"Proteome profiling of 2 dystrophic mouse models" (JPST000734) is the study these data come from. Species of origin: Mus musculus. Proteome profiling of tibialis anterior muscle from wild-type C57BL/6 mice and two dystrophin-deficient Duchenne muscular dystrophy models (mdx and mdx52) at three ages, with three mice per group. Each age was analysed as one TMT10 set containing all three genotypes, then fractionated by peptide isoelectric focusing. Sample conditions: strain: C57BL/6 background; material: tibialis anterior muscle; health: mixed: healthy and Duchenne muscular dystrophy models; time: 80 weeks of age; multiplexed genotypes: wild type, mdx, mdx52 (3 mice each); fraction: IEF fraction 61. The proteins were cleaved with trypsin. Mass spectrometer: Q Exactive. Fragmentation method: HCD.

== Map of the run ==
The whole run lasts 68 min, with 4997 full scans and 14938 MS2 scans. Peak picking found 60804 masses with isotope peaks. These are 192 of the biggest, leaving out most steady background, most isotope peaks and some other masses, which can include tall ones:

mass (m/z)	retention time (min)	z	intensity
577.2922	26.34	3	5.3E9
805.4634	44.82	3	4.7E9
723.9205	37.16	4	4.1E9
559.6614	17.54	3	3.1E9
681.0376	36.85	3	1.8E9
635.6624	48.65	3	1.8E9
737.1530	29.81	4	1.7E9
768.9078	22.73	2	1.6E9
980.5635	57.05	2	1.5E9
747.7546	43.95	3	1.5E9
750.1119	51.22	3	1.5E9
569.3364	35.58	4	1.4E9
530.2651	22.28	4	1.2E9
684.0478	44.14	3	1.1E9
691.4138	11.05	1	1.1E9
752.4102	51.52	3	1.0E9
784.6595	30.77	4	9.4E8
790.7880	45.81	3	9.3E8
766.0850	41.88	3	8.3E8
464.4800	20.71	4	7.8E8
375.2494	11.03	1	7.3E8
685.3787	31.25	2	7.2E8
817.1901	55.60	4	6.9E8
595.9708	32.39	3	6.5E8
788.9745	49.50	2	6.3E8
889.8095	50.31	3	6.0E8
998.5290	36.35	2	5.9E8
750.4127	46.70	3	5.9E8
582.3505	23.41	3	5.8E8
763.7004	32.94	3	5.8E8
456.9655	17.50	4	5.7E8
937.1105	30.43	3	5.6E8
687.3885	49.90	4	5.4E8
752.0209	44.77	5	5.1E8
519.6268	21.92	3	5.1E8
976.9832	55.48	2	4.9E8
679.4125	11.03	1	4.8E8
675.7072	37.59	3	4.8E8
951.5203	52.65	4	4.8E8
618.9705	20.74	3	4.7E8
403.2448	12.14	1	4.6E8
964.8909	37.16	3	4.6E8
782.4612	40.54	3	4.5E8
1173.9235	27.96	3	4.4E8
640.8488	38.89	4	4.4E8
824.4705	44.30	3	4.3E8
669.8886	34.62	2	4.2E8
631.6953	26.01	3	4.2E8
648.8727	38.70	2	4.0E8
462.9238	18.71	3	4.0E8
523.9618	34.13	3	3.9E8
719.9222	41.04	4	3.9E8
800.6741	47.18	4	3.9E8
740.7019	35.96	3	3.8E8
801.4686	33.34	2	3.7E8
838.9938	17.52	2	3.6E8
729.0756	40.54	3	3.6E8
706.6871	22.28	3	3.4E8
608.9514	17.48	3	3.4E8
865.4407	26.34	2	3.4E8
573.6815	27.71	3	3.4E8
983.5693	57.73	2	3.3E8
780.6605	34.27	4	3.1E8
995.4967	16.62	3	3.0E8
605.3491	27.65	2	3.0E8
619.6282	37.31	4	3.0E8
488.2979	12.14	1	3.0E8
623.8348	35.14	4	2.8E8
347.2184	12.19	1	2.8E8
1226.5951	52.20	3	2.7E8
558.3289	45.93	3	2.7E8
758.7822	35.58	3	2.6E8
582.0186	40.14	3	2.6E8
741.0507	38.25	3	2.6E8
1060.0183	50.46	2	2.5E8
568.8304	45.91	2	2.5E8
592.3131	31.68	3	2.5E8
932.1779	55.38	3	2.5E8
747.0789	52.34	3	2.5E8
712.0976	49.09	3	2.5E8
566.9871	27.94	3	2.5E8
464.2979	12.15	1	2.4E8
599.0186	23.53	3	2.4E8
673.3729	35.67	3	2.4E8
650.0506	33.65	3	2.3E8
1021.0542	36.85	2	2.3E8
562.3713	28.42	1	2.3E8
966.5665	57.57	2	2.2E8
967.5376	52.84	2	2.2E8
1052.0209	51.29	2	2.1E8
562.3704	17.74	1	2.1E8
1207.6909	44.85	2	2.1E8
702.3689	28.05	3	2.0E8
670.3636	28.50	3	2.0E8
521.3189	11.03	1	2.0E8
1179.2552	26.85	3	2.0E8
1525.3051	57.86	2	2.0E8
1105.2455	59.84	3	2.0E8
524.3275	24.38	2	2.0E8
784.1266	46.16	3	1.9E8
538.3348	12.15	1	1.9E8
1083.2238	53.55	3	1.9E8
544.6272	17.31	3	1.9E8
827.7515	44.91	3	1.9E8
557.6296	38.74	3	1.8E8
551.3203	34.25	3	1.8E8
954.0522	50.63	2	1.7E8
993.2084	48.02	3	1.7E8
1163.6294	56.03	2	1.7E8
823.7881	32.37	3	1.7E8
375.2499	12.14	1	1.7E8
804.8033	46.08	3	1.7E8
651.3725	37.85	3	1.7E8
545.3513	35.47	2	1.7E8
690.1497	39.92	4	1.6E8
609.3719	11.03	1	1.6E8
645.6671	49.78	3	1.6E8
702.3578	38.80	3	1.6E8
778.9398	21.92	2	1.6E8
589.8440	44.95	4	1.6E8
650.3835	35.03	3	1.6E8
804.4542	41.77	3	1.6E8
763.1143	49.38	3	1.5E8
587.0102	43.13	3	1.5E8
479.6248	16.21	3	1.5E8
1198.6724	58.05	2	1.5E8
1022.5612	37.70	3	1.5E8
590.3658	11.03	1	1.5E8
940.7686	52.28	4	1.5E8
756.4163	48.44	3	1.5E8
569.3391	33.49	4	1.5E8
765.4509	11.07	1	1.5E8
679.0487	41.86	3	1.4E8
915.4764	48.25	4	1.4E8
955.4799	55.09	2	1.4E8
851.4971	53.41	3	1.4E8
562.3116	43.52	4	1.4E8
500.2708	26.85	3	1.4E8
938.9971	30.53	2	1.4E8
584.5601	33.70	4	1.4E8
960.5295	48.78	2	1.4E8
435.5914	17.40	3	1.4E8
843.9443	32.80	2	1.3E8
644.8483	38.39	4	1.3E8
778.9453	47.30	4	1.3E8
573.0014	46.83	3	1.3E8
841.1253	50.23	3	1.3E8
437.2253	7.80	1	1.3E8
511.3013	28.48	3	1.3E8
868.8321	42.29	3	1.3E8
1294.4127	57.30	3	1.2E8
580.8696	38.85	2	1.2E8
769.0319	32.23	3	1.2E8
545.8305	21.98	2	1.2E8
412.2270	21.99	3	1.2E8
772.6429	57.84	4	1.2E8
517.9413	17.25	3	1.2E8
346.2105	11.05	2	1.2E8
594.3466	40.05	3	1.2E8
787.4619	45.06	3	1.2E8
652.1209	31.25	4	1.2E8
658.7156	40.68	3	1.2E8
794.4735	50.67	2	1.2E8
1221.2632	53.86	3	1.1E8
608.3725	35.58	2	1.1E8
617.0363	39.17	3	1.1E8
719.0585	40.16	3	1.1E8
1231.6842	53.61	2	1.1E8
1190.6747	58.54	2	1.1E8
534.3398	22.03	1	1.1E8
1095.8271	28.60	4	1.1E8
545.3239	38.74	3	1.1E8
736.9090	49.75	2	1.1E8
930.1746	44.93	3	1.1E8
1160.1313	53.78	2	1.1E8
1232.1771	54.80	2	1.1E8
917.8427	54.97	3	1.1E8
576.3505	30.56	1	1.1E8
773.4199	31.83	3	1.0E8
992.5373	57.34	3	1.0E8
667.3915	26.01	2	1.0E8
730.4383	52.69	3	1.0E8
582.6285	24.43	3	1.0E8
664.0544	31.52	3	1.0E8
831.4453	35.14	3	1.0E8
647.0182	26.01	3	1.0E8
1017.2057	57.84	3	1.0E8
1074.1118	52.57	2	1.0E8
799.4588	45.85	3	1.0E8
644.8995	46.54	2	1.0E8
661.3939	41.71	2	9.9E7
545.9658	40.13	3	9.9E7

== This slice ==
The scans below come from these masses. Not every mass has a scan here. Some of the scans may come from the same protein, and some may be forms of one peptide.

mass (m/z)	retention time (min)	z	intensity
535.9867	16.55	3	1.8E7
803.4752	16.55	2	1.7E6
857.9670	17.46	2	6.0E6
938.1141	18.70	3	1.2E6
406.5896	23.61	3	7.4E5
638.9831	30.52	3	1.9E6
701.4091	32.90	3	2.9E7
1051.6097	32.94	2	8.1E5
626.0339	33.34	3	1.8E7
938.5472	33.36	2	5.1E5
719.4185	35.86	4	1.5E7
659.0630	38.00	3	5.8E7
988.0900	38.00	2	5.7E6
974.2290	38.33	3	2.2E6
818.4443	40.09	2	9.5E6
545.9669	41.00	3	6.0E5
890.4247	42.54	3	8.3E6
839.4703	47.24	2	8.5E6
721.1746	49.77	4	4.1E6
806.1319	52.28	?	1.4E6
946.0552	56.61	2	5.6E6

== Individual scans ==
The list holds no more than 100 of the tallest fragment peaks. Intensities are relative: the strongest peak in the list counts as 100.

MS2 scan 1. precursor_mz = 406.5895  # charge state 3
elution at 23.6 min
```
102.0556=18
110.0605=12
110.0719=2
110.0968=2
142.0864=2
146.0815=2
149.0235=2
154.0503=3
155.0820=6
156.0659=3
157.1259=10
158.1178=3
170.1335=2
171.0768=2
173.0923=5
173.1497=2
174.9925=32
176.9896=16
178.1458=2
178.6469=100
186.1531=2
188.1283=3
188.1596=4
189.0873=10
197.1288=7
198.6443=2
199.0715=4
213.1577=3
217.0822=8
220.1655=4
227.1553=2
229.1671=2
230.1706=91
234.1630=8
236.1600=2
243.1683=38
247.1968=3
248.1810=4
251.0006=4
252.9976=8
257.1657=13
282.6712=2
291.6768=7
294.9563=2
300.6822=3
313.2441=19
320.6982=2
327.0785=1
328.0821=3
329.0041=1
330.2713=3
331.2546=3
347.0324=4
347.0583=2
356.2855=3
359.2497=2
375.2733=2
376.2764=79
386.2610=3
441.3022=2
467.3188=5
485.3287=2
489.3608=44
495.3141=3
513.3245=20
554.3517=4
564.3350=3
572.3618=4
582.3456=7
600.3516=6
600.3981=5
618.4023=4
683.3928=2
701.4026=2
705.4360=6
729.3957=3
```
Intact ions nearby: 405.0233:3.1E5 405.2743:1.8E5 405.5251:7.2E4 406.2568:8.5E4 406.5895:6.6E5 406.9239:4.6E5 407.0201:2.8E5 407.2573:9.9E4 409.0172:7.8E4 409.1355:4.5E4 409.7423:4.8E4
Annotation: [(102.0556, "imm E"), (230.1706, "cleaved tag"), (359.2497, "y1-NH3"), (376.2764, "y1"), (485.3287, "a3"), (489.3608, "y2"), (495.3141, "b3-H2O"), (513.3245, "b3"), (572.3618, "a4"), (582.3456, "b4-H2O"), (600.3516, "b4"), (600.3981, "y3-H2O"), (618.4023, "y3"), (701.4026, "a5"), (705.4360, "y4"), (729.3957, "b5")]
Possible identities:
1. (tmt)-S(-h2o)TISEIK(tmt): 50%
2. (tmt)-ST(-h2o)ISEIK(tmt): 35%
Same sequence; the site is what is uncertain.

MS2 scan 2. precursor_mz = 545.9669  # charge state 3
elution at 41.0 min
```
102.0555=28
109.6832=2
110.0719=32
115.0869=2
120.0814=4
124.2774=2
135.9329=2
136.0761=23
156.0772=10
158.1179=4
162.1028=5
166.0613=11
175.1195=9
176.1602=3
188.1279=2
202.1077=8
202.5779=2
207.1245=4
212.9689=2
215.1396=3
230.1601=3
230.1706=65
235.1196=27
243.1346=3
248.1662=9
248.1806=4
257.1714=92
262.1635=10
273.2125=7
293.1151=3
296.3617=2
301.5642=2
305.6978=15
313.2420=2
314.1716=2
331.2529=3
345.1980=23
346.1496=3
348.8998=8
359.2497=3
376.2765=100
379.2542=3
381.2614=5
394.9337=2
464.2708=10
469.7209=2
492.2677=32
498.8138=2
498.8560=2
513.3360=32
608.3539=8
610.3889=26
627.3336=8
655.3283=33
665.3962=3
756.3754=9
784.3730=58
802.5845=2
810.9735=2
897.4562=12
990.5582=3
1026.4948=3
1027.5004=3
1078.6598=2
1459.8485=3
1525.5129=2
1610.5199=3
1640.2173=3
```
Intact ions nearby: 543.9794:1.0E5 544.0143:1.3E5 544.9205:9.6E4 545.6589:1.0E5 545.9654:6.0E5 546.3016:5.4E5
Annotation: [(102.0555, "imm E"), (110.0719, "imm H"), (120.0814, "imm F"), (136.0761, "imm Y"), (207.1245, "int(PH-CO)"), (215.1396, "int(EL-CO)"), (230.1706, "cleaved tag"), (235.1196, "int(PH)"), (243.1346, "int(EL)"), (257.1714, "y2++"), (293.1151, "int(YE)"), (305.6978, "y3++"), (345.1980, "b1"), (359.2497, "y1-NH3"), (376.2765, "y1"), (464.2708, "a2"), (492.2677, "b2"), (513.3360, "y2"), (610.3889, "y3"), (627.3336, "a3"), (655.3283, "b3"), (756.3754, "a4"), (784.3730, "b4"), (897.4562, "b5"), (1026.4948, "b6"), (1027.5004, "b6 isotope")]
Possible identities:
1. (tmt)-DFYELEPHK(tmt): 99%

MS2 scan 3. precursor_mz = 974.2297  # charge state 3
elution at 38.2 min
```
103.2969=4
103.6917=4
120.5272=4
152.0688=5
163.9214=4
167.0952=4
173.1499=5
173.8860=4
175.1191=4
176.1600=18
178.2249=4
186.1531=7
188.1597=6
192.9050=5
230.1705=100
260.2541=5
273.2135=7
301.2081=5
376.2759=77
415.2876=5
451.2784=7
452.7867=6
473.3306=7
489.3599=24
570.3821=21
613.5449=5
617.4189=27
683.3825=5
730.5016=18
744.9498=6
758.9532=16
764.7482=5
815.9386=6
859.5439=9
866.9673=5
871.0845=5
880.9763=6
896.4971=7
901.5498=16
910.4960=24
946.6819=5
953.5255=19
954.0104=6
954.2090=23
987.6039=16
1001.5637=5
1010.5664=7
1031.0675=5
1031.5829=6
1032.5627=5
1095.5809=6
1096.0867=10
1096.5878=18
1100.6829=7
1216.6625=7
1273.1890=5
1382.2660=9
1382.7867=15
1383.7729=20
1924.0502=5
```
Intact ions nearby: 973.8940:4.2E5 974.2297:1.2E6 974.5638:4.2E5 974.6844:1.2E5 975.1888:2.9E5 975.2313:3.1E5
Annotation: [(230.1705, "cleaved tag"), (273.2135, "a1"), (301.2081, "b1"), (376.2759, "y1"), (451.2784, "b4++"), (489.3599, "y2"), (617.4189, "y3"), (730.5016, "y4"), (859.5439, "y5"), (901.5498, "b4"), (987.6039, "y6"), (1001.5637, "y12-H2O++"), (1010.5664, "y12++"), (1031.5829, "b11++"), (1096.0867, "b12++"), (1096.5878, "b12++ isotope"), (1100.6829, "y7"), (1216.6625, "b14++")]
Possible identities:
1. (tmt)-AQK(tmt)DE(me)E(me)K(tmt)M(ox)EIQEIQLK(tmt): 30%
2. (tmt)-AQK(tmt)DE(me)EK(tmt)M(ox)E(me)IQEIQLK(tmt): 30%
3. (tmt)-AQK(tmt)DEE(me)K(tmt)M(ox)E(me)IQEIQLK(tmt): 30%
Same sequence; the site is what is uncertain.

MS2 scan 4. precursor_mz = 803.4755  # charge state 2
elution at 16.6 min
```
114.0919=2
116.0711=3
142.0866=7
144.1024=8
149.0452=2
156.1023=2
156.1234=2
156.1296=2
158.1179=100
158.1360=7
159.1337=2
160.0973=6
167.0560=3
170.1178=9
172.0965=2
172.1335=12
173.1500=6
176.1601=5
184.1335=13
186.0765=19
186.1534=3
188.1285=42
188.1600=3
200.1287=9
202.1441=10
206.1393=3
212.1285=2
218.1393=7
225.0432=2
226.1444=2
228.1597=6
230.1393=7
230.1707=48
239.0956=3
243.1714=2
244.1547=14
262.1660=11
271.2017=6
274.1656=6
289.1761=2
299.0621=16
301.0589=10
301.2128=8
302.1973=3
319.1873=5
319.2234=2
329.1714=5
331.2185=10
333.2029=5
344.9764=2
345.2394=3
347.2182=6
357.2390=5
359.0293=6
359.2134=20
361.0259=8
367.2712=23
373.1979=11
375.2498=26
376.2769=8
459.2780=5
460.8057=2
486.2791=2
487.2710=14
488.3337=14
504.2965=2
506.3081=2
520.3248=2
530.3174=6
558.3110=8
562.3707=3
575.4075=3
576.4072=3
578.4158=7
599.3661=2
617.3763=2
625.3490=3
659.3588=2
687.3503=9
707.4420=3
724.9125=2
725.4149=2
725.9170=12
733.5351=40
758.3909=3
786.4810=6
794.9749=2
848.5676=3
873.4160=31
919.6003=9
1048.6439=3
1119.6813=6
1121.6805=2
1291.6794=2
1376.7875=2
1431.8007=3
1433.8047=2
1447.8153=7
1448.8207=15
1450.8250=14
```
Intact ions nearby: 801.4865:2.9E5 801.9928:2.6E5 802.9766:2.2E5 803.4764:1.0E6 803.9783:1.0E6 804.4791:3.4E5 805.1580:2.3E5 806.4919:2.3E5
Annotation: [(230.1707, "cleaved tag"), (331.2185, "a1"), (359.2134, "b1"), (376.2769, "y1"), (459.2780, "a2"), (487.2710, "b2"), (530.3174, "a3"), (558.3110, "b3"), (659.3588, "a4"), (687.3503, "b4"), (733.5351, "y2"), (758.3909, "b5"), (848.5676, "y3"), (873.4160, "b6"), (919.6003, "y4"), (1048.6439, "y5"), (1119.6813, "y6")]
Possible identities:
1. (tmt)-EQAEADK(tmt)K(tmt): 99%

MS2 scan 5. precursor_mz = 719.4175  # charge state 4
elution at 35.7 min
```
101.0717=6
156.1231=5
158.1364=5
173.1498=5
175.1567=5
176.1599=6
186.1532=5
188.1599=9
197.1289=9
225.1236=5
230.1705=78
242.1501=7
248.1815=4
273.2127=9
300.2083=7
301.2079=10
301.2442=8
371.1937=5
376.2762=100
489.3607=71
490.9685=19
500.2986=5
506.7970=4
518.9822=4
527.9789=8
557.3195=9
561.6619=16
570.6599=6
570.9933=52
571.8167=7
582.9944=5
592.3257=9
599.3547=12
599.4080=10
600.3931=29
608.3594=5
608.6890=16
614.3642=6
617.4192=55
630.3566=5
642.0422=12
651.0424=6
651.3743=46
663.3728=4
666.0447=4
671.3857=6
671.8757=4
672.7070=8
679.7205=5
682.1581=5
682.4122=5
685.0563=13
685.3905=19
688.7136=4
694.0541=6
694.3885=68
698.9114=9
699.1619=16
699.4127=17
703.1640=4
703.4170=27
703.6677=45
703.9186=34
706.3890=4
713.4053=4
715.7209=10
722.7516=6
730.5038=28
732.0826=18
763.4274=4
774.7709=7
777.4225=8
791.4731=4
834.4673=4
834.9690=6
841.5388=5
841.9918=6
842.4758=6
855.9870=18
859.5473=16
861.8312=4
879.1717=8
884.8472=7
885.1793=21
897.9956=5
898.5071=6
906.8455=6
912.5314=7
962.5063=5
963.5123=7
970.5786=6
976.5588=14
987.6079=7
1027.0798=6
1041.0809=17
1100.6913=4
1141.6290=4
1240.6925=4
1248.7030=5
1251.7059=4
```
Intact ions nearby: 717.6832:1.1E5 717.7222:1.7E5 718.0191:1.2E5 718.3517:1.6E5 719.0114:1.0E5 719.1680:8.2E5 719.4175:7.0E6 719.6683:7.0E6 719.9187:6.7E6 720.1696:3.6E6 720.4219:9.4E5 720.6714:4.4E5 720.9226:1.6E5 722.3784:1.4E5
Annotation: [(101.0717, "imm Q"), (230.1705, "cleaved tag"), (273.2127, "a1"), (301.2079, "b1"), (371.1937, "int(EIQ)"), (376.2762, "y1"), (489.3607, "y2"), (500.2986, "b7+++"), (506.7970, "b5++"), (592.3257, "b9+++"), (599.4080, "y3-H2O"), (600.3931, "y3-NH3"), (617.4192, "y3"), (672.7070, "b11+++"), (703.4170, "precursor-CH4SO++++"), (703.6677, "precursor-CH4SO++++ isotope"), (703.9186, "precursor-CH4SO++++ 2nd isotope"), (715.7209, "b12+++"), (730.5038, "y4"), (841.5388, "y5-H2O"), (859.5473, "y5"), (970.5786, "y6-NH3"), (987.6079, "y6"), (1100.6913, "y7"), (1141.6290, "b6")]
Possible identities:
1. (tmt)-AQK(tmt)D(-h2o)EEK(tmt)M(ox)EIQEIQLK(tmt): 80%
2. (tmt)-AQK(tmt)DE(-h2o)EK(tmt)M(ox)EIQEIQLK(tmt): 5%
Same sequence; the site is what is uncertain.

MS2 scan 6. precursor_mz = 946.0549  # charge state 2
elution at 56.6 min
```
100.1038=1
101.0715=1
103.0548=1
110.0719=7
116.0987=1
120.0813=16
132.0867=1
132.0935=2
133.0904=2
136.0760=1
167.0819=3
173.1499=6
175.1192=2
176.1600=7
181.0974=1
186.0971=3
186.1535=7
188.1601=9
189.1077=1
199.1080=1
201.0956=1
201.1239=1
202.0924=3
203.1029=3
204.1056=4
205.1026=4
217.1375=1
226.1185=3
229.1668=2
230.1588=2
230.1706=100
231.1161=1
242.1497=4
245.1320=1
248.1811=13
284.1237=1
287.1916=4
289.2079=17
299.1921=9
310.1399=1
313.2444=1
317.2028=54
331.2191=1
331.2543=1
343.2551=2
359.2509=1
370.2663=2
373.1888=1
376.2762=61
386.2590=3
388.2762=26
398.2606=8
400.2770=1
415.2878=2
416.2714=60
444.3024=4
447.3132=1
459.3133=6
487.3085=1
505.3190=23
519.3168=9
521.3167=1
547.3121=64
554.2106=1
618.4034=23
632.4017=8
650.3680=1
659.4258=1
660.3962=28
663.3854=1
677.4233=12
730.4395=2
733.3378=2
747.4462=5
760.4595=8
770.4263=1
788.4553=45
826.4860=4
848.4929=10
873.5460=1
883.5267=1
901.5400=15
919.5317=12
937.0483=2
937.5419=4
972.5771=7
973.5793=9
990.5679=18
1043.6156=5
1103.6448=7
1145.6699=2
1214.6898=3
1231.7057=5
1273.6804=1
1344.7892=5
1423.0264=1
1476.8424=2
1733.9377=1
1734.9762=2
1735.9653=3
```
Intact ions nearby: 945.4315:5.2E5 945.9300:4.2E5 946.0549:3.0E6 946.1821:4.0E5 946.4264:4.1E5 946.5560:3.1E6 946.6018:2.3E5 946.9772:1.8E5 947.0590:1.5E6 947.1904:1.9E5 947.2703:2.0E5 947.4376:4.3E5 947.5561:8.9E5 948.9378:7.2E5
Annotation: [(101.0715, "imm Q"), (217.1375, "int(ML-CO)"), (230.1706, "cleaved tag"), (231.1161, "int(VM)"), (242.1497, "int(LQ)"), (245.1320, "int(ML)"), (289.2079, "a1"), (317.2028, "b1"), (359.2509, "y1-NH3"), (373.1888, "int(MLQ)"), (376.2762, "y1"), (388.2762, "a2"), (398.2606, "b2-H2O"), (416.2714, "b2"), (487.3085, "y2-H2O"), (505.3190, "y2"), (519.3168, "a3"), (547.3121, "b3"), (618.4034, "y3"), (632.4017, "a4"), (660.3962, "b4"), (747.4462, "y4"), (760.4595, "a5"), (788.4553, "b5"), (848.4929, "y5"), (873.5460, "a6"), (883.5267, "b6-H2O"), (901.5400, "b6"), (919.5317, "y6"), (937.0483, "precursor-H2O++"), (937.5419, "precursor-NH3++"), (972.5771, "b7"), (990.5679, "y7"), (1043.6156, "b8"), (1103.6448, "y8"), (1214.6898, "y9-NH3"), (1231.7057, "y9"), (1344.7892, "y10")]
Possible identities:
1. (tmt)-SVMLQIAATELEK(tmt): 99%

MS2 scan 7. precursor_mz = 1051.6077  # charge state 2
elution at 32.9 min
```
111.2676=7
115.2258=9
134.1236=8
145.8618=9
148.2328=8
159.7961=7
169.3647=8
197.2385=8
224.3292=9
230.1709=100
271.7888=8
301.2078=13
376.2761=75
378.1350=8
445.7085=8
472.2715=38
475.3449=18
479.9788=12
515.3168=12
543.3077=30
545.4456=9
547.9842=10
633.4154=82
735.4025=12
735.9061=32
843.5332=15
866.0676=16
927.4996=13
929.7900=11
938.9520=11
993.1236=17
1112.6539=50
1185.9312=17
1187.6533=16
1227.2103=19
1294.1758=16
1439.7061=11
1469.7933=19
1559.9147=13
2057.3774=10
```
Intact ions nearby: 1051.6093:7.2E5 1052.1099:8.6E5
Annotation: [(230.1709, "cleaved tag"), (301.2078, "b1"), (376.2761, "y1"), (472.2715, "b3"), (475.3449, "y2"), (515.3168, "a4"), (543.3077, "b4"), (633.4154, "y4"), (735.4025, "b10++"), (927.4996, "int(PK(tmt)DEID)"), (1112.6539, "b7"), (1469.7933, "b10"), (1559.9147, "y10")]
Possible identities:
1. (tmt)-AGNAPK(tmt)DEIDSAVK(tmt): 99%

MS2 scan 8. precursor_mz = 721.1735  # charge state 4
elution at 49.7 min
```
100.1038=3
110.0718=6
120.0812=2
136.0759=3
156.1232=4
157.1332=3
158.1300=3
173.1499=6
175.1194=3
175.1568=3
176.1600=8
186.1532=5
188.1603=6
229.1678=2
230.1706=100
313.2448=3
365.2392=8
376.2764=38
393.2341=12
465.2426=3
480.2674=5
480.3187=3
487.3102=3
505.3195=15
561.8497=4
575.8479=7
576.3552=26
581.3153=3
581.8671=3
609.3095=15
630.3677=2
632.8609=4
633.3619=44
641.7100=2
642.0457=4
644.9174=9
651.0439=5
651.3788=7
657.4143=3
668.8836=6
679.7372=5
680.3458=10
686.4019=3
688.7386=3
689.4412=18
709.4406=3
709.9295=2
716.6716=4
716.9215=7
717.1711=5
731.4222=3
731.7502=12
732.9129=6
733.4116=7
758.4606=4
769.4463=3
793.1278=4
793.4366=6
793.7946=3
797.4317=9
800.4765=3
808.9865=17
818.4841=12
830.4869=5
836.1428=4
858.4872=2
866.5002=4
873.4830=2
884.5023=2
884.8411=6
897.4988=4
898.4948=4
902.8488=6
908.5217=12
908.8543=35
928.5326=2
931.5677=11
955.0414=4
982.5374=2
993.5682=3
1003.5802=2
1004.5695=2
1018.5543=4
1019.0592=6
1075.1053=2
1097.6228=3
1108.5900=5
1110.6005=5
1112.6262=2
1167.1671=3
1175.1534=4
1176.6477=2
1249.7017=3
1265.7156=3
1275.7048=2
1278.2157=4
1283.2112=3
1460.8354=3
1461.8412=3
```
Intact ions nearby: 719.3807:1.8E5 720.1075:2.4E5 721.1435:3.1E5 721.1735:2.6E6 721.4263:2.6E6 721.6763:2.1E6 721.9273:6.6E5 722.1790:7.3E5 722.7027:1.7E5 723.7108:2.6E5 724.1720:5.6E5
Annotation: [(136.0759, "imm Y"), (230.1706, "cleaved tag"), (365.2392, "a1"), (376.2764, "y1"), (393.2341, "b1"), (480.2674, "b2"), (487.3102, "y2-H2O"), (505.3195, "y2"), (575.8479, "b6++"), (576.3552, "y3"), (581.3153, "a3"), (609.3095, "b3"), (633.3619, "b7++"), (644.9174, "y7++"), (651.0439, "b11+++"), (651.3788, "b11+++ isotope"), (657.4143, "int(ALK(tmt)D)"), (668.8836, "b8++"), (680.3458, "b4"), (686.4019, "int(AQEK(tmt))"), (688.7386, "b12+++"), (689.4412, "y4"), (709.4406, "y8++"), (716.6716, "precursor-H2O++++"), (716.9215, "precursor-NH3++++"), (717.1711, "precursor-NH3++++ isotope"), (731.7502, "b13+++"), (732.9129, "b9++"), (733.4116, "b9++ isotope"), (758.4606, "y14+++"), (769.4463, "b14+++"), (793.1278, "b15+++"), (793.4366, "b5"), (797.4317, "b10++"), (800.4765, "y5-H2O"), (808.9865, "y10++"), (818.4841, "y5"), (830.4869, "y16+++"), (836.1428, "b16+++"), (866.5002, "y11++"), (931.5677, "y6"), (1265.7156, "b7")]
Possible identities:
1. (tmt)-YSEALK(tmt)DAQEK(tmt)LELAEK(tmt): 99%

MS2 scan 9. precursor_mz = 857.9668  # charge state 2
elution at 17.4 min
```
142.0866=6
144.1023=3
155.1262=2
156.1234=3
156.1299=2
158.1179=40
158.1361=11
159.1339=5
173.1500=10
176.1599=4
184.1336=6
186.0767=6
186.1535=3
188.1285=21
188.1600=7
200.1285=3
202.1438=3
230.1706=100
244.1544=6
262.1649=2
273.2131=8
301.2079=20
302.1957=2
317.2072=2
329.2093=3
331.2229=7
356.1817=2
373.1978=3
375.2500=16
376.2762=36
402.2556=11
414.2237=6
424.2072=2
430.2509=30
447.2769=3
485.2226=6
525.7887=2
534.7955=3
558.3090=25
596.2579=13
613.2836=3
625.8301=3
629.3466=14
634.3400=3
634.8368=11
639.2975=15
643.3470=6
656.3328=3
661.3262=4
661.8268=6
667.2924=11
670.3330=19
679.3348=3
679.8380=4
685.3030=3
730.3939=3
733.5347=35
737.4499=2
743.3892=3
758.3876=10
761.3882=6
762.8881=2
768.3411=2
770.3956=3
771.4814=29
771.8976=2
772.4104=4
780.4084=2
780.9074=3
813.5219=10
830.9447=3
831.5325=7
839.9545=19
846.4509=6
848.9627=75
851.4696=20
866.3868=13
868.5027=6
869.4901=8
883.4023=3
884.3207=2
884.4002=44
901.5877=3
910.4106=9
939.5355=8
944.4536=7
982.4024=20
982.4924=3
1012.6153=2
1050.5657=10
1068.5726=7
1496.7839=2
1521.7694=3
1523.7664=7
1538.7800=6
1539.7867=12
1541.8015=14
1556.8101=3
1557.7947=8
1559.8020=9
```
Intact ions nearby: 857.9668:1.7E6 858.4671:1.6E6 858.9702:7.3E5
Compared with scan 4, this peptide measures about 108.98 Da heavier. The peaks in common include scan 4's y1 and y2. Shifted by that mass: that scan's b6 to 982.4024 (b7 here).
Annotation: [(230.1706, "cleaved tag"), (273.2131, "a1"), (301.2079, "b1"), (376.2762, "y1"), (402.2556, "a2"), (430.2509, "b2"), (534.7955, "y5-H2O++"), (558.3090, "b3"), (629.3466, "b4"), (634.3400, "y7-H2O++"), (634.8368, "y7-NH3++"), (643.3470, "y7++"), (661.3262, "b8-H2O++"), (670.3330, "b8++"), (730.3939, "a5"), (733.5347, "y2"), (758.3876, "b5"), (848.9627, "precursor-H2O++"), (868.5027, "y3-H2O"), (869.4901, "y3-NH3"), (939.5355, "y4-H2O"), (982.4024, "b7"), (1068.5726, "y5-H2O")]
Possible identities:
1. (tmt)-AEQAEADK(tmt)K(tmt) with a calcium ion in place of two protons (+37.947 Da) (unlocalised): 90%

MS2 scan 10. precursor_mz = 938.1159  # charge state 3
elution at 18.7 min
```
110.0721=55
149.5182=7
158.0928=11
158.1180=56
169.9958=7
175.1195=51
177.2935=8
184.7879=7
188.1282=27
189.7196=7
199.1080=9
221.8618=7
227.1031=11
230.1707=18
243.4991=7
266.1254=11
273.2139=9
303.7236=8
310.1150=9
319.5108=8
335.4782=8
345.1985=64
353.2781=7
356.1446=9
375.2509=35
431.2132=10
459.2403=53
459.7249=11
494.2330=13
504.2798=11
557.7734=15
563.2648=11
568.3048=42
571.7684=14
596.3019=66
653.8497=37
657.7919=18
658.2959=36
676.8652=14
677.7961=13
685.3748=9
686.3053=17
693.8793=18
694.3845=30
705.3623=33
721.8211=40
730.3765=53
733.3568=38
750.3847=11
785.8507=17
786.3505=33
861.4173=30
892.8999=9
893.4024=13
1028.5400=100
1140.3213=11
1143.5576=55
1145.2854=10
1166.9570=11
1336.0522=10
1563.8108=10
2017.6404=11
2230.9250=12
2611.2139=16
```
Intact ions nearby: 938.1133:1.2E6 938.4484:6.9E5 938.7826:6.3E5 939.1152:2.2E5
Annotation: [(110.0721, "imm H"), (158.0928, "y1-NH3"), (175.1195, "y1"), (199.1080, "int(PE-CO)"), (227.1031, "int(PE)"), (230.1707, "cleaved tag"), (266.1254, "int(HQ)"), (310.1150, "int(HGD)"), (345.1985, "b1"), (356.1446, "int(PEE)"), (431.2132, "b5++"), (459.2403, "b2"), (459.7249, "b6++"), (494.2330, "b7-H2O++"), (504.2798, "y4"), (568.3048, "a3"), (571.7684, "b8++"), (596.3019, "b3"), (657.7919, "b10++"), (677.7961, "b11-NH3++"), (686.3053, "b11++"), (705.3623, "a4"), (721.8211, "b12++"), (730.3765, "y6"), (733.3568, "b4"), (785.8507, "b13++"), (861.4173, "b5"), (892.8999, "b15++"), (893.4024, "b15++ isotope"), (1028.5400, "y9"), (1143.5576, "y10")]
Possible identities:
1. (tmt)-DNHHQGSHGDGAQVN(deam)GIQPEEISR: 90%

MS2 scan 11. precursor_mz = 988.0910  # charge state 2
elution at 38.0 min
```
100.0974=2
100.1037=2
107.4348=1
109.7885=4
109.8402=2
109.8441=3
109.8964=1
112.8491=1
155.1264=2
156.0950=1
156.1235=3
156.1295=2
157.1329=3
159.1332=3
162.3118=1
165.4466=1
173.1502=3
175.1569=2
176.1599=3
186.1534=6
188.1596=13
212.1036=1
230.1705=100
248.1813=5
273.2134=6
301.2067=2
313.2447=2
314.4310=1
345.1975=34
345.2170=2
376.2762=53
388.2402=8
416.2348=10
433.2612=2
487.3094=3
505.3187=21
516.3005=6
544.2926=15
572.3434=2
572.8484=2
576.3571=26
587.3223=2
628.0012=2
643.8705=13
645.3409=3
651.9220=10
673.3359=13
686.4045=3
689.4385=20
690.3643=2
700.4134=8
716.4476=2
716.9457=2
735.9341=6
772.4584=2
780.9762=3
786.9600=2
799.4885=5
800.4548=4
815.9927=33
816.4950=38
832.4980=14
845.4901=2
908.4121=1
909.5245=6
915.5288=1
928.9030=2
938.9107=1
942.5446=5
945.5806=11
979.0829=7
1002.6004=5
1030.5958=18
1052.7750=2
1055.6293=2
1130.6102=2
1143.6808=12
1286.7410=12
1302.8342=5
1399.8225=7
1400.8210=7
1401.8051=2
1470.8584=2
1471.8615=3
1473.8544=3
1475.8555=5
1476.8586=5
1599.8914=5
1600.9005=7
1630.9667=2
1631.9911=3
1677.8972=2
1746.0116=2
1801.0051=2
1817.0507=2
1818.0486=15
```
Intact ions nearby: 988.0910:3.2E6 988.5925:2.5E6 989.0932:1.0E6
Against scan 8, the neutral mass is about 906.50 Da lighter. Shared peaks include scan 8's y1, y2, y3 and y4.
Annotation: [(230.1705, "cleaved tag"), (345.1975, "b1"), (376.2762, "y1"), (388.2402, "a2"), (416.2348, "b2"), (487.3094, "y2-H2O"), (505.3187, "y2"), (516.3005, "a3"), (544.2926, "b3"), (572.3434, "b6++"), (572.8484, "b6++ isotope"), (576.3571, "y3"), (643.8705, "b7++"), (645.3409, "a4"), (651.9220, "y7++"), (673.3359, "b4"), (686.4045, "int(AQEK(tmt))"), (689.4385, "y4"), (700.4134, "b8++"), (716.4476, "y8++"), (716.9457, "y8++ isotope"), (735.9341, "b9++"), (800.4548, "b10++"), (815.9927, "y10++"), (816.4950, "y10++ isotope"), (832.4980, "y5"), (945.5806, "y6"), (979.0829, "precursor-H2O++"), (1002.6004, "a5"), (1030.5958, "b5"), (1143.6808, "b6"), (1286.7410, "b7"), (1302.8342, "y7"), (1399.8225, "b8"), (1400.8210, "b8 isotope"), (1470.8584, "b9"), (1471.8615, "b9 isotope"), (1599.8914, "b10"), (1600.9005, "b10 isotope"), (1630.9667, "y10")]
Possible identities:
1. (tmt)-DAQEK(tmt)LE(me)LAEK(tmt): 90%

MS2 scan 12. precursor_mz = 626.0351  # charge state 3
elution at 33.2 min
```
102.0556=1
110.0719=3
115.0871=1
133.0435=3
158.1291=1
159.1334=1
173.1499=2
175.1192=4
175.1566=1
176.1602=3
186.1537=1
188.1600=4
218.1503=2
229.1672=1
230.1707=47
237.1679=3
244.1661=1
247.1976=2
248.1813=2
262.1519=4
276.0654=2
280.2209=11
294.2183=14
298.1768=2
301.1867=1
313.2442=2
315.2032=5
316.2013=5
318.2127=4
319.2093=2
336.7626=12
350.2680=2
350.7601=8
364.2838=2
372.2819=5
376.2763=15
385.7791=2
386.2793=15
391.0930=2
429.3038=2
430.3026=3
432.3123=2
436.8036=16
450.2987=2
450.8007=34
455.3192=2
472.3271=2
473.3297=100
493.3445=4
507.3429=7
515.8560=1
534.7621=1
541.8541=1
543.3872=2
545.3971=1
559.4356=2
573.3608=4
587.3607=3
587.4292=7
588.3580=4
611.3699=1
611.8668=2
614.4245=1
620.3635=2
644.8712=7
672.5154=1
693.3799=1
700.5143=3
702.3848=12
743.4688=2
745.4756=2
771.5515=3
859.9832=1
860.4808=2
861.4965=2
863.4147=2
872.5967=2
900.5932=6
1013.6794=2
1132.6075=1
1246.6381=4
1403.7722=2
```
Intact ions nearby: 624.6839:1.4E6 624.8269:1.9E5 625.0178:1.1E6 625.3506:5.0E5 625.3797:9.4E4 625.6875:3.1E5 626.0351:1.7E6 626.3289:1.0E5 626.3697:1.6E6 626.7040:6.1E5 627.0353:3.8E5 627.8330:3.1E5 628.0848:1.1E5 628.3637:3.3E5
Annotation: [(102.0556, "imm E"), (133.0435, "imm C(cam)"), (230.1707, "cleaved tag"), (237.1679, "y2++"), (276.0654, "int(C(cam)D)"), (294.2183, "b1++"), (350.7601, "b2++"), (376.2763, "y1"), (386.2793, "b3++"), (391.0930, "int(C(cam)DD)"), (450.8007, "b4++"), (455.3192, "y2-H2O"), (473.3297, "y2"), (507.3429, "b5++"), (559.4356, "a1"), (587.3607, "b6++"), (587.4292, "b1"), (588.3580, "y3"), (620.3635, "precursor-NH3+++"), (644.8712, "b7++"), (672.5154, "a2"), (693.3799, "b8-H2O++"), (700.5143, "b2"), (702.3848, "b8++"), (771.5515, "b3"), (863.4147, "y5"), (872.5967, "a4"), (900.5932, "b4"), (1013.6794, "b5"), (1403.7722, "b8")]
Possible identities:
1. (tmt)-K(tmt)IAELC(cam)DDPK(tmt): 99%

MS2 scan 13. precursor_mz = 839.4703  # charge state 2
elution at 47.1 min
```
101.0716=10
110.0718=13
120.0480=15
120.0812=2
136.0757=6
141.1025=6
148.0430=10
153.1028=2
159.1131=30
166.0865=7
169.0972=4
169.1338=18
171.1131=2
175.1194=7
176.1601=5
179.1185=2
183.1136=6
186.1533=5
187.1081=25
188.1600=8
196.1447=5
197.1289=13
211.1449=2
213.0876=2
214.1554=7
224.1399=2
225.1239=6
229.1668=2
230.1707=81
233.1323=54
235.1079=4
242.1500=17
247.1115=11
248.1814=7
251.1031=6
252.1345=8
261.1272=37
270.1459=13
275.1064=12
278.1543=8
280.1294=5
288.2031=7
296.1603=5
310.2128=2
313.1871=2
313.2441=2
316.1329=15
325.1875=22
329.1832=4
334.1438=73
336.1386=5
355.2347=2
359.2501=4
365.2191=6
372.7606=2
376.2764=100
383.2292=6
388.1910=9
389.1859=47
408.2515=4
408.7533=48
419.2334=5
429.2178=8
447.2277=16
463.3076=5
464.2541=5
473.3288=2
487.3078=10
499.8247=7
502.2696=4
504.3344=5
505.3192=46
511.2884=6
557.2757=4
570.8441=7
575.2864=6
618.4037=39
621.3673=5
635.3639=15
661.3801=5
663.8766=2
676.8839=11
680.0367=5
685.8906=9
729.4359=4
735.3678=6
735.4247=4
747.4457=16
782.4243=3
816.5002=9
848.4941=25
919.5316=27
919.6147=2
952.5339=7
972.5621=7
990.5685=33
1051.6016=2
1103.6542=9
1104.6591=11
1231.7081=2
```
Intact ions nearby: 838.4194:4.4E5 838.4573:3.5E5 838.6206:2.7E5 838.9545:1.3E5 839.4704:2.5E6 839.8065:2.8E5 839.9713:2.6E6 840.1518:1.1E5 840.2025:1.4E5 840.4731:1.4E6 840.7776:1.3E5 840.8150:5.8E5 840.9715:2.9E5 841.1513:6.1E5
Compared with scan 6, this peptide measures about 213.17 Da lighter. Recurring here: scan 6's y2, y3, y4, y5, y6, y7, y8 and y9. Moved by the same mass: that scan's b3 to 334.1438, b4 to 447.2277, b5 to 575.2864.
Annotation: [(101.0716, "imm Q"), (159.1131, "a2"), (169.0972, "b2-H2O"), (187.1081, "b2"), (214.1554, "int(LQ-CO)"), (230.1707, "cleaved tag"), (233.1323, "int(M(ox)L-CO)"), (242.1500, "int(LQ)"), (247.1115, "int(VM(ox))"), (261.1272, "int(M(ox)L)"), (270.1459, "b3-CH4SO"), (313.1871, "int(QIA)"), (316.1329, "b3-H2O"), (334.1438, "b3"), (355.2347, "int(LQI)"), (359.2501, "y1-NH3"), (376.2764, "y1"), (383.2292, "b4-CH4SO"), (389.1859, "int(M(ox)LQ)"), (419.2334, "a4"), (429.2178, "b4-H2O"), (447.2277, "b4"), (487.3078, "y2-H2O"), (502.2696, "int(M(ox)LQI)"), (505.3192, "y2"), (511.2884, "b5-CH4SO"), (557.2757, "b5-H2O"), (575.2864, "b5"), (618.4037, "y3"), (729.4359, "y4-H2O"), (747.4457, "y4"), (848.4941, "y5"), (919.5316, "y6"), (972.5621, "y7-H2O"), (990.5685, "y7"), (1103.6542, "y8"), (1104.6591, "y8 isotope"), (1231.7081, "y9")]
Possible identities:
1. SVM(ox)LQIAATELEK(tmt): 99%

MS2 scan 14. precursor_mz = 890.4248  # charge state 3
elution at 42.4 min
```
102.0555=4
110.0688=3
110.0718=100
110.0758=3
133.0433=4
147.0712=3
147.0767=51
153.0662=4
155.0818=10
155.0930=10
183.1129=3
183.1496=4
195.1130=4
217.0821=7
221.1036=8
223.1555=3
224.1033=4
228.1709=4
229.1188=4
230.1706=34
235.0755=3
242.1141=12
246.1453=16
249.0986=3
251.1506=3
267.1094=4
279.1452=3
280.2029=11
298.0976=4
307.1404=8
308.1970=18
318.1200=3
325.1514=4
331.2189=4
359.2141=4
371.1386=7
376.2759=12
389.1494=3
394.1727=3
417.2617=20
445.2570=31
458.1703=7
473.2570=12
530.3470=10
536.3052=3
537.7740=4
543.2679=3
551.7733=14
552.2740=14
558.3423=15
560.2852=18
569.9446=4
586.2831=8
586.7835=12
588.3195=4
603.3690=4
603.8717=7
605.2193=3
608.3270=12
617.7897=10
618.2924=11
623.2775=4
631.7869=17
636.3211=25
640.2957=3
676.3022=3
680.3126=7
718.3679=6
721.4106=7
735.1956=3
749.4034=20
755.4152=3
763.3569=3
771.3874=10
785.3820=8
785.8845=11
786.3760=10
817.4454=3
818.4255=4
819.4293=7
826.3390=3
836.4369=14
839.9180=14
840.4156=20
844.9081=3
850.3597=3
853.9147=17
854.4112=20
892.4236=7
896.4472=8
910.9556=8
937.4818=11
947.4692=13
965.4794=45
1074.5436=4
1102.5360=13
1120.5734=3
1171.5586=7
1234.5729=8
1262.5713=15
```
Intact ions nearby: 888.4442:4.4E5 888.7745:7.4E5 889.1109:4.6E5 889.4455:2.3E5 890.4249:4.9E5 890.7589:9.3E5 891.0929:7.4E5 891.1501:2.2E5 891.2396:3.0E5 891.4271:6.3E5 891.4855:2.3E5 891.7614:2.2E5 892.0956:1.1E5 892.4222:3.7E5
Annotation: [(102.0555, "imm E"), (110.0718, "imm H"), (133.0433, "imm C(cam)"), (147.0767, "y1"), (195.1130, "int(PP)"), (217.0821, "int(SE)"), (223.1555, "int(LH-CO)"), (229.1188, "y2-NH3"), (230.1706, "cleaved tag"), (246.1453, "y2"), (249.0986, "int(EH-H2O)"), (251.1506, "int(LH)"), (267.1094, "int(EH)"), (298.0976, "int(HC(cam))"), (308.1970, "int(PPL)"), (331.2189, "a1"), (359.2141, "b1"), (389.1494, "int(P(ox)GSM)"), (445.2570, "a2"), (473.2570, "b2"), (551.7733, "b7++"), (552.2740, "b7++ isotope"), (558.3423, "int(PPLHI)"), (608.3270, "a3"), (623.2775, "b8-NH3++"), (631.7869, "b8++"), (636.3211, "b3"), (680.3126, "b9++"), (721.4106, "a4"), (749.4034, "b4"), (785.3820, "b11++"), (785.8845, "b11++ isotope"), (818.4255, "b5-H2O"), (836.4369, "b5"), (844.9081, "b12-H2O++"), (850.3597, "y8"), (853.9147, "b12++"), (854.4112, "b12++ isotope"), (937.4818, "a6"), (947.4692, "b6-H2O"), (965.4794, "b6"), (1074.5436, "a7"), (1102.5360, "b7"), (1234.5729, "a8"), (1262.5713, "b8")]
Possible identities:
1. (tmt)-ENYLSEHC(cam)PPLHIP(ox)GSMSEVQ: 60%
2. (tmt)-ENYLSEHC(cam)PPLHIPGSM(ox)SEVQ: 35%
Same sequence; the site is what is uncertain.

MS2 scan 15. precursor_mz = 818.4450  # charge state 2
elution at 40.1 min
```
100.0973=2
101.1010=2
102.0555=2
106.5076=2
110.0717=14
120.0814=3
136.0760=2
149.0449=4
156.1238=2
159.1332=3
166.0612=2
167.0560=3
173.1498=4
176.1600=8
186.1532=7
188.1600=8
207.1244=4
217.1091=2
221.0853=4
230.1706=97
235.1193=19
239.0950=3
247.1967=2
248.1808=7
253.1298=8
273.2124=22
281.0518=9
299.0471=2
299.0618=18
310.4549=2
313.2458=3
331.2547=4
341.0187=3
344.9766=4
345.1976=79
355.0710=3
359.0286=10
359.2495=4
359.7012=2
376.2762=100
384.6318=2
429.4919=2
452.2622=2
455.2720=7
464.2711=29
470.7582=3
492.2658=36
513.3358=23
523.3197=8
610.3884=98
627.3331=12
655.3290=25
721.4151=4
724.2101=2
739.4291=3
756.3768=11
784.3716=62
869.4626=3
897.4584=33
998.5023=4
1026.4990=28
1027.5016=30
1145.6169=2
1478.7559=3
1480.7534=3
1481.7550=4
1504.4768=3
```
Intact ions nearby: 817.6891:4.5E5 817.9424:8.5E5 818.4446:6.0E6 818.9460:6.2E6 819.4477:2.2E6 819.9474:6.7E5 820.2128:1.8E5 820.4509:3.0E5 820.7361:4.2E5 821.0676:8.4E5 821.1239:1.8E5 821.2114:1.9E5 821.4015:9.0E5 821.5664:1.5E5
The same neutral mass as scan 2, in a different charge state. The peaks in common include scan 2's b2, b3, b4, b5, b6, y1, y2 and y3.
Annotation: [(102.0555, "imm E"), (110.0717, "imm H"), (120.0814, "imm F"), (136.0760, "imm Y"), (207.1244, "int(PH-CO)"), (230.1706, "cleaved tag"), (235.1193, "int(PH)"), (345.1976, "b1"), (359.2495, "y1-NH3"), (376.2762, "y1"), (464.2711, "a2"), (492.2658, "b2"), (513.3358, "y2"), (610.3884, "y3"), (627.3331, "a3"), (655.3290, "b3"), (721.4151, "y4-H2O"), (739.4291, "y4"), (756.3768, "a4"), (784.3716, "b4"), (869.4626, "a5"), (897.4584, "b5"), (998.5023, "a6"), (1026.4990, "b6"), (1027.5016, "b6 isotope")]
Possible identities:
1. (tmt)-DFYELEPHK(tmt): 99%

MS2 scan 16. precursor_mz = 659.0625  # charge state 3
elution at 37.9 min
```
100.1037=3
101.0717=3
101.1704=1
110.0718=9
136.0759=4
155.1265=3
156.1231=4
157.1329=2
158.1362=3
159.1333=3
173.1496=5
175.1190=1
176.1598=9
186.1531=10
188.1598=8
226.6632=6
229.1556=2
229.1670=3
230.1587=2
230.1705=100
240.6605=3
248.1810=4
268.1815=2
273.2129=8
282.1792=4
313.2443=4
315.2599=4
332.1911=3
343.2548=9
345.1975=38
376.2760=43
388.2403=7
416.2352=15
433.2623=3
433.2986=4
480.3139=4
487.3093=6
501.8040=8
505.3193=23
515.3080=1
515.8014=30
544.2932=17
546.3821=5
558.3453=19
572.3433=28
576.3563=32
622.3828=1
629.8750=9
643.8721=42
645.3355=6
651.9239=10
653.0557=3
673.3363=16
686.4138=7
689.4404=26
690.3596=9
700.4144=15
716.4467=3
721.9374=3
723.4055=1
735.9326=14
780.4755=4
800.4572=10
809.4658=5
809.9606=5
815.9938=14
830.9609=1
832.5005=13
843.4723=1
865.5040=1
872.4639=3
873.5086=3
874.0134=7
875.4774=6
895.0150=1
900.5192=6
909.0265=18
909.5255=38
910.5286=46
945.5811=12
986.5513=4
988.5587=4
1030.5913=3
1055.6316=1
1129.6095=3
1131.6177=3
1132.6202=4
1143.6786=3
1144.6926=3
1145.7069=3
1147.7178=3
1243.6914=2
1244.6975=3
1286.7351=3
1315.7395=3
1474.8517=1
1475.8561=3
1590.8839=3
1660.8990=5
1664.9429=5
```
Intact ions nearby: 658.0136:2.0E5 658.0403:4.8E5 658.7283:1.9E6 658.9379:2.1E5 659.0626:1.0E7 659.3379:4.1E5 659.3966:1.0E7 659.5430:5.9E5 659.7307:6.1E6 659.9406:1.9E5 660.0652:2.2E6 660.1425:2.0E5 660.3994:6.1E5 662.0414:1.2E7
The same neutral mass as scan 11, in a different charge state and at about the same time. Recurring here: that scan's y2, y3, y4, y5, y6, y7++, y8++ and y10++.
Annotation: [(101.0717, "imm Q"), (230.1705, "cleaved tag"), (345.1975, "b1"), (376.2760, "y1"), (388.2403, "a2"), (416.2352, "b2"), (487.3093, "y2-H2O"), (505.3193, "y2"), (515.8014, "b5++"), (544.2932, "b3"), (558.3453, "y3-H2O"), (572.3433, "b6++"), (576.3563, "y3"), (643.8721, "b7++"), (651.9239, "y7++"), (653.0557, "precursor-H2O+++"), (673.3363, "b4"), (689.4404, "y4"), (700.4144, "b8++"), (716.4467, "y8++"), (735.9326, "b9++"), (780.4755, "y9++"), (800.4572, "b10++"), (815.9938, "y10++"), (832.5005, "y5"), (945.5811, "y6"), (1030.5913, "b5"), (1143.6786, "b6"), (1286.7351, "b7")]
Possible identities:
1. (tmt)-DAQEK(tmt)LE(me)LAEK(tmt): 90%

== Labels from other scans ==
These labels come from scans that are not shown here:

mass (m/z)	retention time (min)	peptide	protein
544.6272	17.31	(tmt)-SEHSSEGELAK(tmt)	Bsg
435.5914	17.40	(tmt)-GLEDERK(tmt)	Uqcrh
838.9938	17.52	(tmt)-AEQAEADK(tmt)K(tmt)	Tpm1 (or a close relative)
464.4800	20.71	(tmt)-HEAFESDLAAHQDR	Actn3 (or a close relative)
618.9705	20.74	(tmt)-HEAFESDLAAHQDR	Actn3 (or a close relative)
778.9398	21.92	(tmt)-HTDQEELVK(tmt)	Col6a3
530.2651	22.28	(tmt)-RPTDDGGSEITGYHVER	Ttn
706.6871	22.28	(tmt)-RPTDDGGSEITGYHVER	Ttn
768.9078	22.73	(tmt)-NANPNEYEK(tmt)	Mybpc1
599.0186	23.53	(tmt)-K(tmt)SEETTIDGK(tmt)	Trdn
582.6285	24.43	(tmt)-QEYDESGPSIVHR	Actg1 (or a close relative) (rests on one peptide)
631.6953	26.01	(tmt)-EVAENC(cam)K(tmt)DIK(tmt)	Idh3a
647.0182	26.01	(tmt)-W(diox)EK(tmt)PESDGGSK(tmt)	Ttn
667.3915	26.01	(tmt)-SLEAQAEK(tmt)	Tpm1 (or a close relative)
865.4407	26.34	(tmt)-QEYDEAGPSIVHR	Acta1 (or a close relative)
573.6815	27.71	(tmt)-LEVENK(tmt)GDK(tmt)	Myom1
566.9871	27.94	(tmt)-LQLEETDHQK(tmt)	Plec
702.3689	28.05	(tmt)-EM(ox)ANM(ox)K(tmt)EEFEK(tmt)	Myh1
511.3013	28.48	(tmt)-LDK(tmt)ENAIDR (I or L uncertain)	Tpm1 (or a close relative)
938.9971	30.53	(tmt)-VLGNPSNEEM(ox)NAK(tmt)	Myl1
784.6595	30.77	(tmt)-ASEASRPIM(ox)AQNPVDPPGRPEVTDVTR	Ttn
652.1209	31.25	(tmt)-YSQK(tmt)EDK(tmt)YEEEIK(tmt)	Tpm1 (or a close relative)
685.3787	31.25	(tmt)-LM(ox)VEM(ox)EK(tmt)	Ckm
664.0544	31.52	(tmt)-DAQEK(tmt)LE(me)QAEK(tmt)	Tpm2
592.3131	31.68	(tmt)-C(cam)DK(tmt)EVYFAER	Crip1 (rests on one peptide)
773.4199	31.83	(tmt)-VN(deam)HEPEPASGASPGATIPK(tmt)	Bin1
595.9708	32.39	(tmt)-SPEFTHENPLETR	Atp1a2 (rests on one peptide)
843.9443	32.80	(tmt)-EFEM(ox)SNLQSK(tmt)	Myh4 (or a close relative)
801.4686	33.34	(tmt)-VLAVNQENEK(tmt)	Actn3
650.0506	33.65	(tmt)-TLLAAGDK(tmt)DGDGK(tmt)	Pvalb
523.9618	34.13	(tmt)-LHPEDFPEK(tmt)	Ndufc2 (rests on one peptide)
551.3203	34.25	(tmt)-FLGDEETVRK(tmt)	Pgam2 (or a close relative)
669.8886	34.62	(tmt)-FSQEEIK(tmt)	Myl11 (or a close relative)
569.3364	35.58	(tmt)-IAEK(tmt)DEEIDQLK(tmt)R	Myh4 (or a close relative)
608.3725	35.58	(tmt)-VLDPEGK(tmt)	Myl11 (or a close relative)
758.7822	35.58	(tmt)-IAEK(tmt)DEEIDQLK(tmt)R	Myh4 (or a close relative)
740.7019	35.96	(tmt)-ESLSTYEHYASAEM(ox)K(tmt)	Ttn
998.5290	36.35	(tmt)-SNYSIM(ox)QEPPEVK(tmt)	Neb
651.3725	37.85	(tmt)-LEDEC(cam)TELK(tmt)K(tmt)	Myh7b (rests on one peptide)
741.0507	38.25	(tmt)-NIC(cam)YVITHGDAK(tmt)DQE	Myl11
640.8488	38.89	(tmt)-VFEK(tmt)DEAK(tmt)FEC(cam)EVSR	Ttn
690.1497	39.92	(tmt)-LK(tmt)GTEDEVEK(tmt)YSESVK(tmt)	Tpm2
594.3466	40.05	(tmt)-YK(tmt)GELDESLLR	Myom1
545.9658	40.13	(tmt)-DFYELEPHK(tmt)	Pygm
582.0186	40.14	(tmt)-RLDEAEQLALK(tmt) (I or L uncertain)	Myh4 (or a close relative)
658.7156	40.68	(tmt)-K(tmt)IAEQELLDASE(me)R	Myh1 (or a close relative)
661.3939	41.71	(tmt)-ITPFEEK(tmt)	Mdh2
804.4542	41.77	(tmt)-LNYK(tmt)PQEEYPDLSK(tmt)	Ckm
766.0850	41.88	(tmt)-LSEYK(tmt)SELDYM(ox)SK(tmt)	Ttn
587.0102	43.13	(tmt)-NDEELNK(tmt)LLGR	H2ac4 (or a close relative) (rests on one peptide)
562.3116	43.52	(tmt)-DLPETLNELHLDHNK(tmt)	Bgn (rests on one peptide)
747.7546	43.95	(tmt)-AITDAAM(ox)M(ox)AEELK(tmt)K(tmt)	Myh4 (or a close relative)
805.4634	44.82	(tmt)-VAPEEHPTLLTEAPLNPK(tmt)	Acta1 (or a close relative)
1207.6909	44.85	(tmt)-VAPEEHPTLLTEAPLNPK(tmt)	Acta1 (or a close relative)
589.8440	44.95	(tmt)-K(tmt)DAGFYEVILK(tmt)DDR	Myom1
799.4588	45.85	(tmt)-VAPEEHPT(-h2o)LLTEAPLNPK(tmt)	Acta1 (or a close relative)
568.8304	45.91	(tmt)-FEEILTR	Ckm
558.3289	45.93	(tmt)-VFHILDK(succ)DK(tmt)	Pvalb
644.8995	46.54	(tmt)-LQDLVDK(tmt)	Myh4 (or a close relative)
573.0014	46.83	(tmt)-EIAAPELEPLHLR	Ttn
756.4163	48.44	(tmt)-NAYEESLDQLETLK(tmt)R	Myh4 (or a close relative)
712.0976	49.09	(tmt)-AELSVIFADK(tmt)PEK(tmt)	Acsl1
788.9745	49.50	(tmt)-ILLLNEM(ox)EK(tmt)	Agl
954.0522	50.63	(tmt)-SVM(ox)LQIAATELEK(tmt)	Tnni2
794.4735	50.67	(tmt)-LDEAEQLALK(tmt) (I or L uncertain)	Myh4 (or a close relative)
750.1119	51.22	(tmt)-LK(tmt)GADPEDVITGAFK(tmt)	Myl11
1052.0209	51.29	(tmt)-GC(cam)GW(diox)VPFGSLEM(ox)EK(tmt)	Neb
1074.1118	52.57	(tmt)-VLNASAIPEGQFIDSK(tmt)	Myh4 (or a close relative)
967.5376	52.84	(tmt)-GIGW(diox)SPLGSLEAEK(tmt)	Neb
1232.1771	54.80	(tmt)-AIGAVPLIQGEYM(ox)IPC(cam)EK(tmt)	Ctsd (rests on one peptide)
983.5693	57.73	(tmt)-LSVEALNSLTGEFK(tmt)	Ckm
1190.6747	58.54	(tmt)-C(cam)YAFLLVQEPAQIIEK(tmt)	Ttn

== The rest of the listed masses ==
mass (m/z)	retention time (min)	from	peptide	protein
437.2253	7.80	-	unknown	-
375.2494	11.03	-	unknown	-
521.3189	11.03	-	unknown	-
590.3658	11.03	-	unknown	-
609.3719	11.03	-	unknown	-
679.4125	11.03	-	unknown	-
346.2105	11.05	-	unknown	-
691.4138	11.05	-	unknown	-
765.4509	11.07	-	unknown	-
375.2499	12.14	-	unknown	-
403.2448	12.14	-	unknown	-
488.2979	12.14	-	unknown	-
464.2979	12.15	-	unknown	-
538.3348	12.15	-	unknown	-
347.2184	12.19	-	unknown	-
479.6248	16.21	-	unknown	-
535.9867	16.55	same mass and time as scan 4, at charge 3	(tmt)-EQAEADK(tmt)K(tmt)	Tpm1 (or a close relative)
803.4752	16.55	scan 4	(tmt)-EQAEADK(tmt)K(tmt)	Tpm1 (or a close relative)
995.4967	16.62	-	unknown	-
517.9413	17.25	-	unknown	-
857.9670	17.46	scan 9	(tmt)-AEQAEADK(tmt)K(tmt) + a calcium ion in place of two protons (+37.947 Da) (site open)	Tpm1 (or a close relative)
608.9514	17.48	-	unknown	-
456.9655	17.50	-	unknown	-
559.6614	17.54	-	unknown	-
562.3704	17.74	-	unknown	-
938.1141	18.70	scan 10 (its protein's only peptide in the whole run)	(tmt)-DNHHQGSHGDGAQVN(deam)GIQPEEISR	Uso1 (rests on one peptide)
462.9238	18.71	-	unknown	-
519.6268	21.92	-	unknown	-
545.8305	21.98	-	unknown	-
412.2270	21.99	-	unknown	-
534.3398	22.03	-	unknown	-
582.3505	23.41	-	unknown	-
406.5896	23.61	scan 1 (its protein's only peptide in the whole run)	(tmt)-S(-h2o)TISEIK(tmt) (site uncertain)	Glg1 (rests on one peptide)
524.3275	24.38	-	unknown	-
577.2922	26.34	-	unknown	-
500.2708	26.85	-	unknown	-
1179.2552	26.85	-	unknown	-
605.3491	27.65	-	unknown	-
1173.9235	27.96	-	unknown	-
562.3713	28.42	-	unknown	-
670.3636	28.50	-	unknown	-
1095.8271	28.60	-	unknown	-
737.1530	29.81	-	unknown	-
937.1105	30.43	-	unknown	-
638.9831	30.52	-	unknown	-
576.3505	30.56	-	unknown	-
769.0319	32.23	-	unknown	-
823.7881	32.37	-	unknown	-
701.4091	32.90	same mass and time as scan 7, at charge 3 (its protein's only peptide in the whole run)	(tmt)-AGNAPK(tmt)DEIDSAVK(tmt)	Wars1 (rests on one peptide)
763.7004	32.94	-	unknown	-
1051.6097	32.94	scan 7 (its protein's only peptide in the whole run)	(tmt)-AGNAPK(tmt)DEIDSAVK(tmt)	Wars1 (rests on one peptide)
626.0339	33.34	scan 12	(tmt)-K(tmt)IAELC(cam)DDPK(tmt)	Vcl
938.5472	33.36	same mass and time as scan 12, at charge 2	(tmt)-K(tmt)IAELC(cam)DDPK(tmt)	Vcl
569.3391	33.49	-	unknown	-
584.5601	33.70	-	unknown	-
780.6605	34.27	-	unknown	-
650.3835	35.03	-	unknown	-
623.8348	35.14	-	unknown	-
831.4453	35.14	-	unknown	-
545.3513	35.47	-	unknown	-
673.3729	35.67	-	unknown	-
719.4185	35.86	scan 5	(tmt)-AQK(tmt)D(-h2o)EEK(tmt)M(ox)EIQEIQLK(tmt) (site uncertain)	Tpm1
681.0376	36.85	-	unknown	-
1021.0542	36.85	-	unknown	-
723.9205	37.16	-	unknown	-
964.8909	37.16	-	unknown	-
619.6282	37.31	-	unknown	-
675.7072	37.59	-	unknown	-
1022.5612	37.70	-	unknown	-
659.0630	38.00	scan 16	(tmt)-DAQEK(tmt)LE(me)LAEK(tmt)	Tpm1 (or a close relative)
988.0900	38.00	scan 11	(tmt)-DAQEK(tmt)LE(me)LAEK(tmt)	Tpm1 (or a close relative)
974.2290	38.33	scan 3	(tmt)-AQK(tmt)DE(me)E(me)K(tmt)M(ox)EIQEIQLK(tmt) (site uncertain)	Tpm1
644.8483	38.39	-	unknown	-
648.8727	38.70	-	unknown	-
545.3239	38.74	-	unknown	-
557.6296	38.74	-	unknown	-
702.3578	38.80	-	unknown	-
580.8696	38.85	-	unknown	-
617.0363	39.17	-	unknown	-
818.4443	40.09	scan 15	(tmt)-DFYELEPHK(tmt)	Pygm
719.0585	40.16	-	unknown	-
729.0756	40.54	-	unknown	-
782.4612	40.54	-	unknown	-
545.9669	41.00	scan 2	(tmt)-DFYELEPHK(tmt)	Pygm
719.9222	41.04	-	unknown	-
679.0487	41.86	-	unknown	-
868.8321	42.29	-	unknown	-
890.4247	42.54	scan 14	(tmt)-ENYLSEHC(cam)PPLHIP(ox)GSMSEVQ (site uncertain)	Tnni2
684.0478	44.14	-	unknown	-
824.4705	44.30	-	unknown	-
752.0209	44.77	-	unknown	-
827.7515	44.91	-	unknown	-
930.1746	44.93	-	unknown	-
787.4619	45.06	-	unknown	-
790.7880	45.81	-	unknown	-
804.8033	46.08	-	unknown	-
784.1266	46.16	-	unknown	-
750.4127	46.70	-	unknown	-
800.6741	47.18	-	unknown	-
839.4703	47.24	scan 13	SVM(ox)LQIAATELEK(tmt)	Tnni2
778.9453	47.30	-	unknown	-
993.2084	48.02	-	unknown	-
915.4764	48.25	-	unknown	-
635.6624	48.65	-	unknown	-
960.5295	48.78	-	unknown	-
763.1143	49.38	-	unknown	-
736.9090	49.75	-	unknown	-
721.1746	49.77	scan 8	(tmt)-YSEALK(tmt)DAQEK(tmt)LELAEK(tmt)	Tpm1 (or a close relative)
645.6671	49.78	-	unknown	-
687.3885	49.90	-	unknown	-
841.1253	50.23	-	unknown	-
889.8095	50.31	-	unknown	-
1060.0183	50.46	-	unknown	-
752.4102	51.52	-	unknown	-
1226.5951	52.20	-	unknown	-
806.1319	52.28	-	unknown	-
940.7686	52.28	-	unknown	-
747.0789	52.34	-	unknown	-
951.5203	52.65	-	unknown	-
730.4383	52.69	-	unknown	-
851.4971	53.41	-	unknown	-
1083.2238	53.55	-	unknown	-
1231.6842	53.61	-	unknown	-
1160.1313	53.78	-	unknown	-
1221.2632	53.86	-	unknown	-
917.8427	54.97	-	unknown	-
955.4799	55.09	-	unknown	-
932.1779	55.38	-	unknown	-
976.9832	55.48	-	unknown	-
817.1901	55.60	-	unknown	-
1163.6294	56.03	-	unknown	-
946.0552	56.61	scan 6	(tmt)-SVMLQIAATELEK(tmt)	Tnni2
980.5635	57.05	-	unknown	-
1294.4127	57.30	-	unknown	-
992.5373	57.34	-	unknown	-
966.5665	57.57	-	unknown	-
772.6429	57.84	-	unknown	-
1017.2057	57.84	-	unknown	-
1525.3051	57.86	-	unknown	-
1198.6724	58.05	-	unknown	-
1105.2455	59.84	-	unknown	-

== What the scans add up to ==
- Scans 3, 4, 5, 8, 9, 11 and 16: 5 peptides of Tropomyosin alpha-1 chain (Tpm1, P58771). These scans cover residues 22-30, 60-76 and 134-149 of its 284 residues. 4 of the peptides could also come from a close relative.
- Scans 6, 13 and 14: 2 peptides of Troponin I, fast skeletal muscle (Tnni2, P13412). These scans cover residues 20-32 and 42-62 of its 182 residues.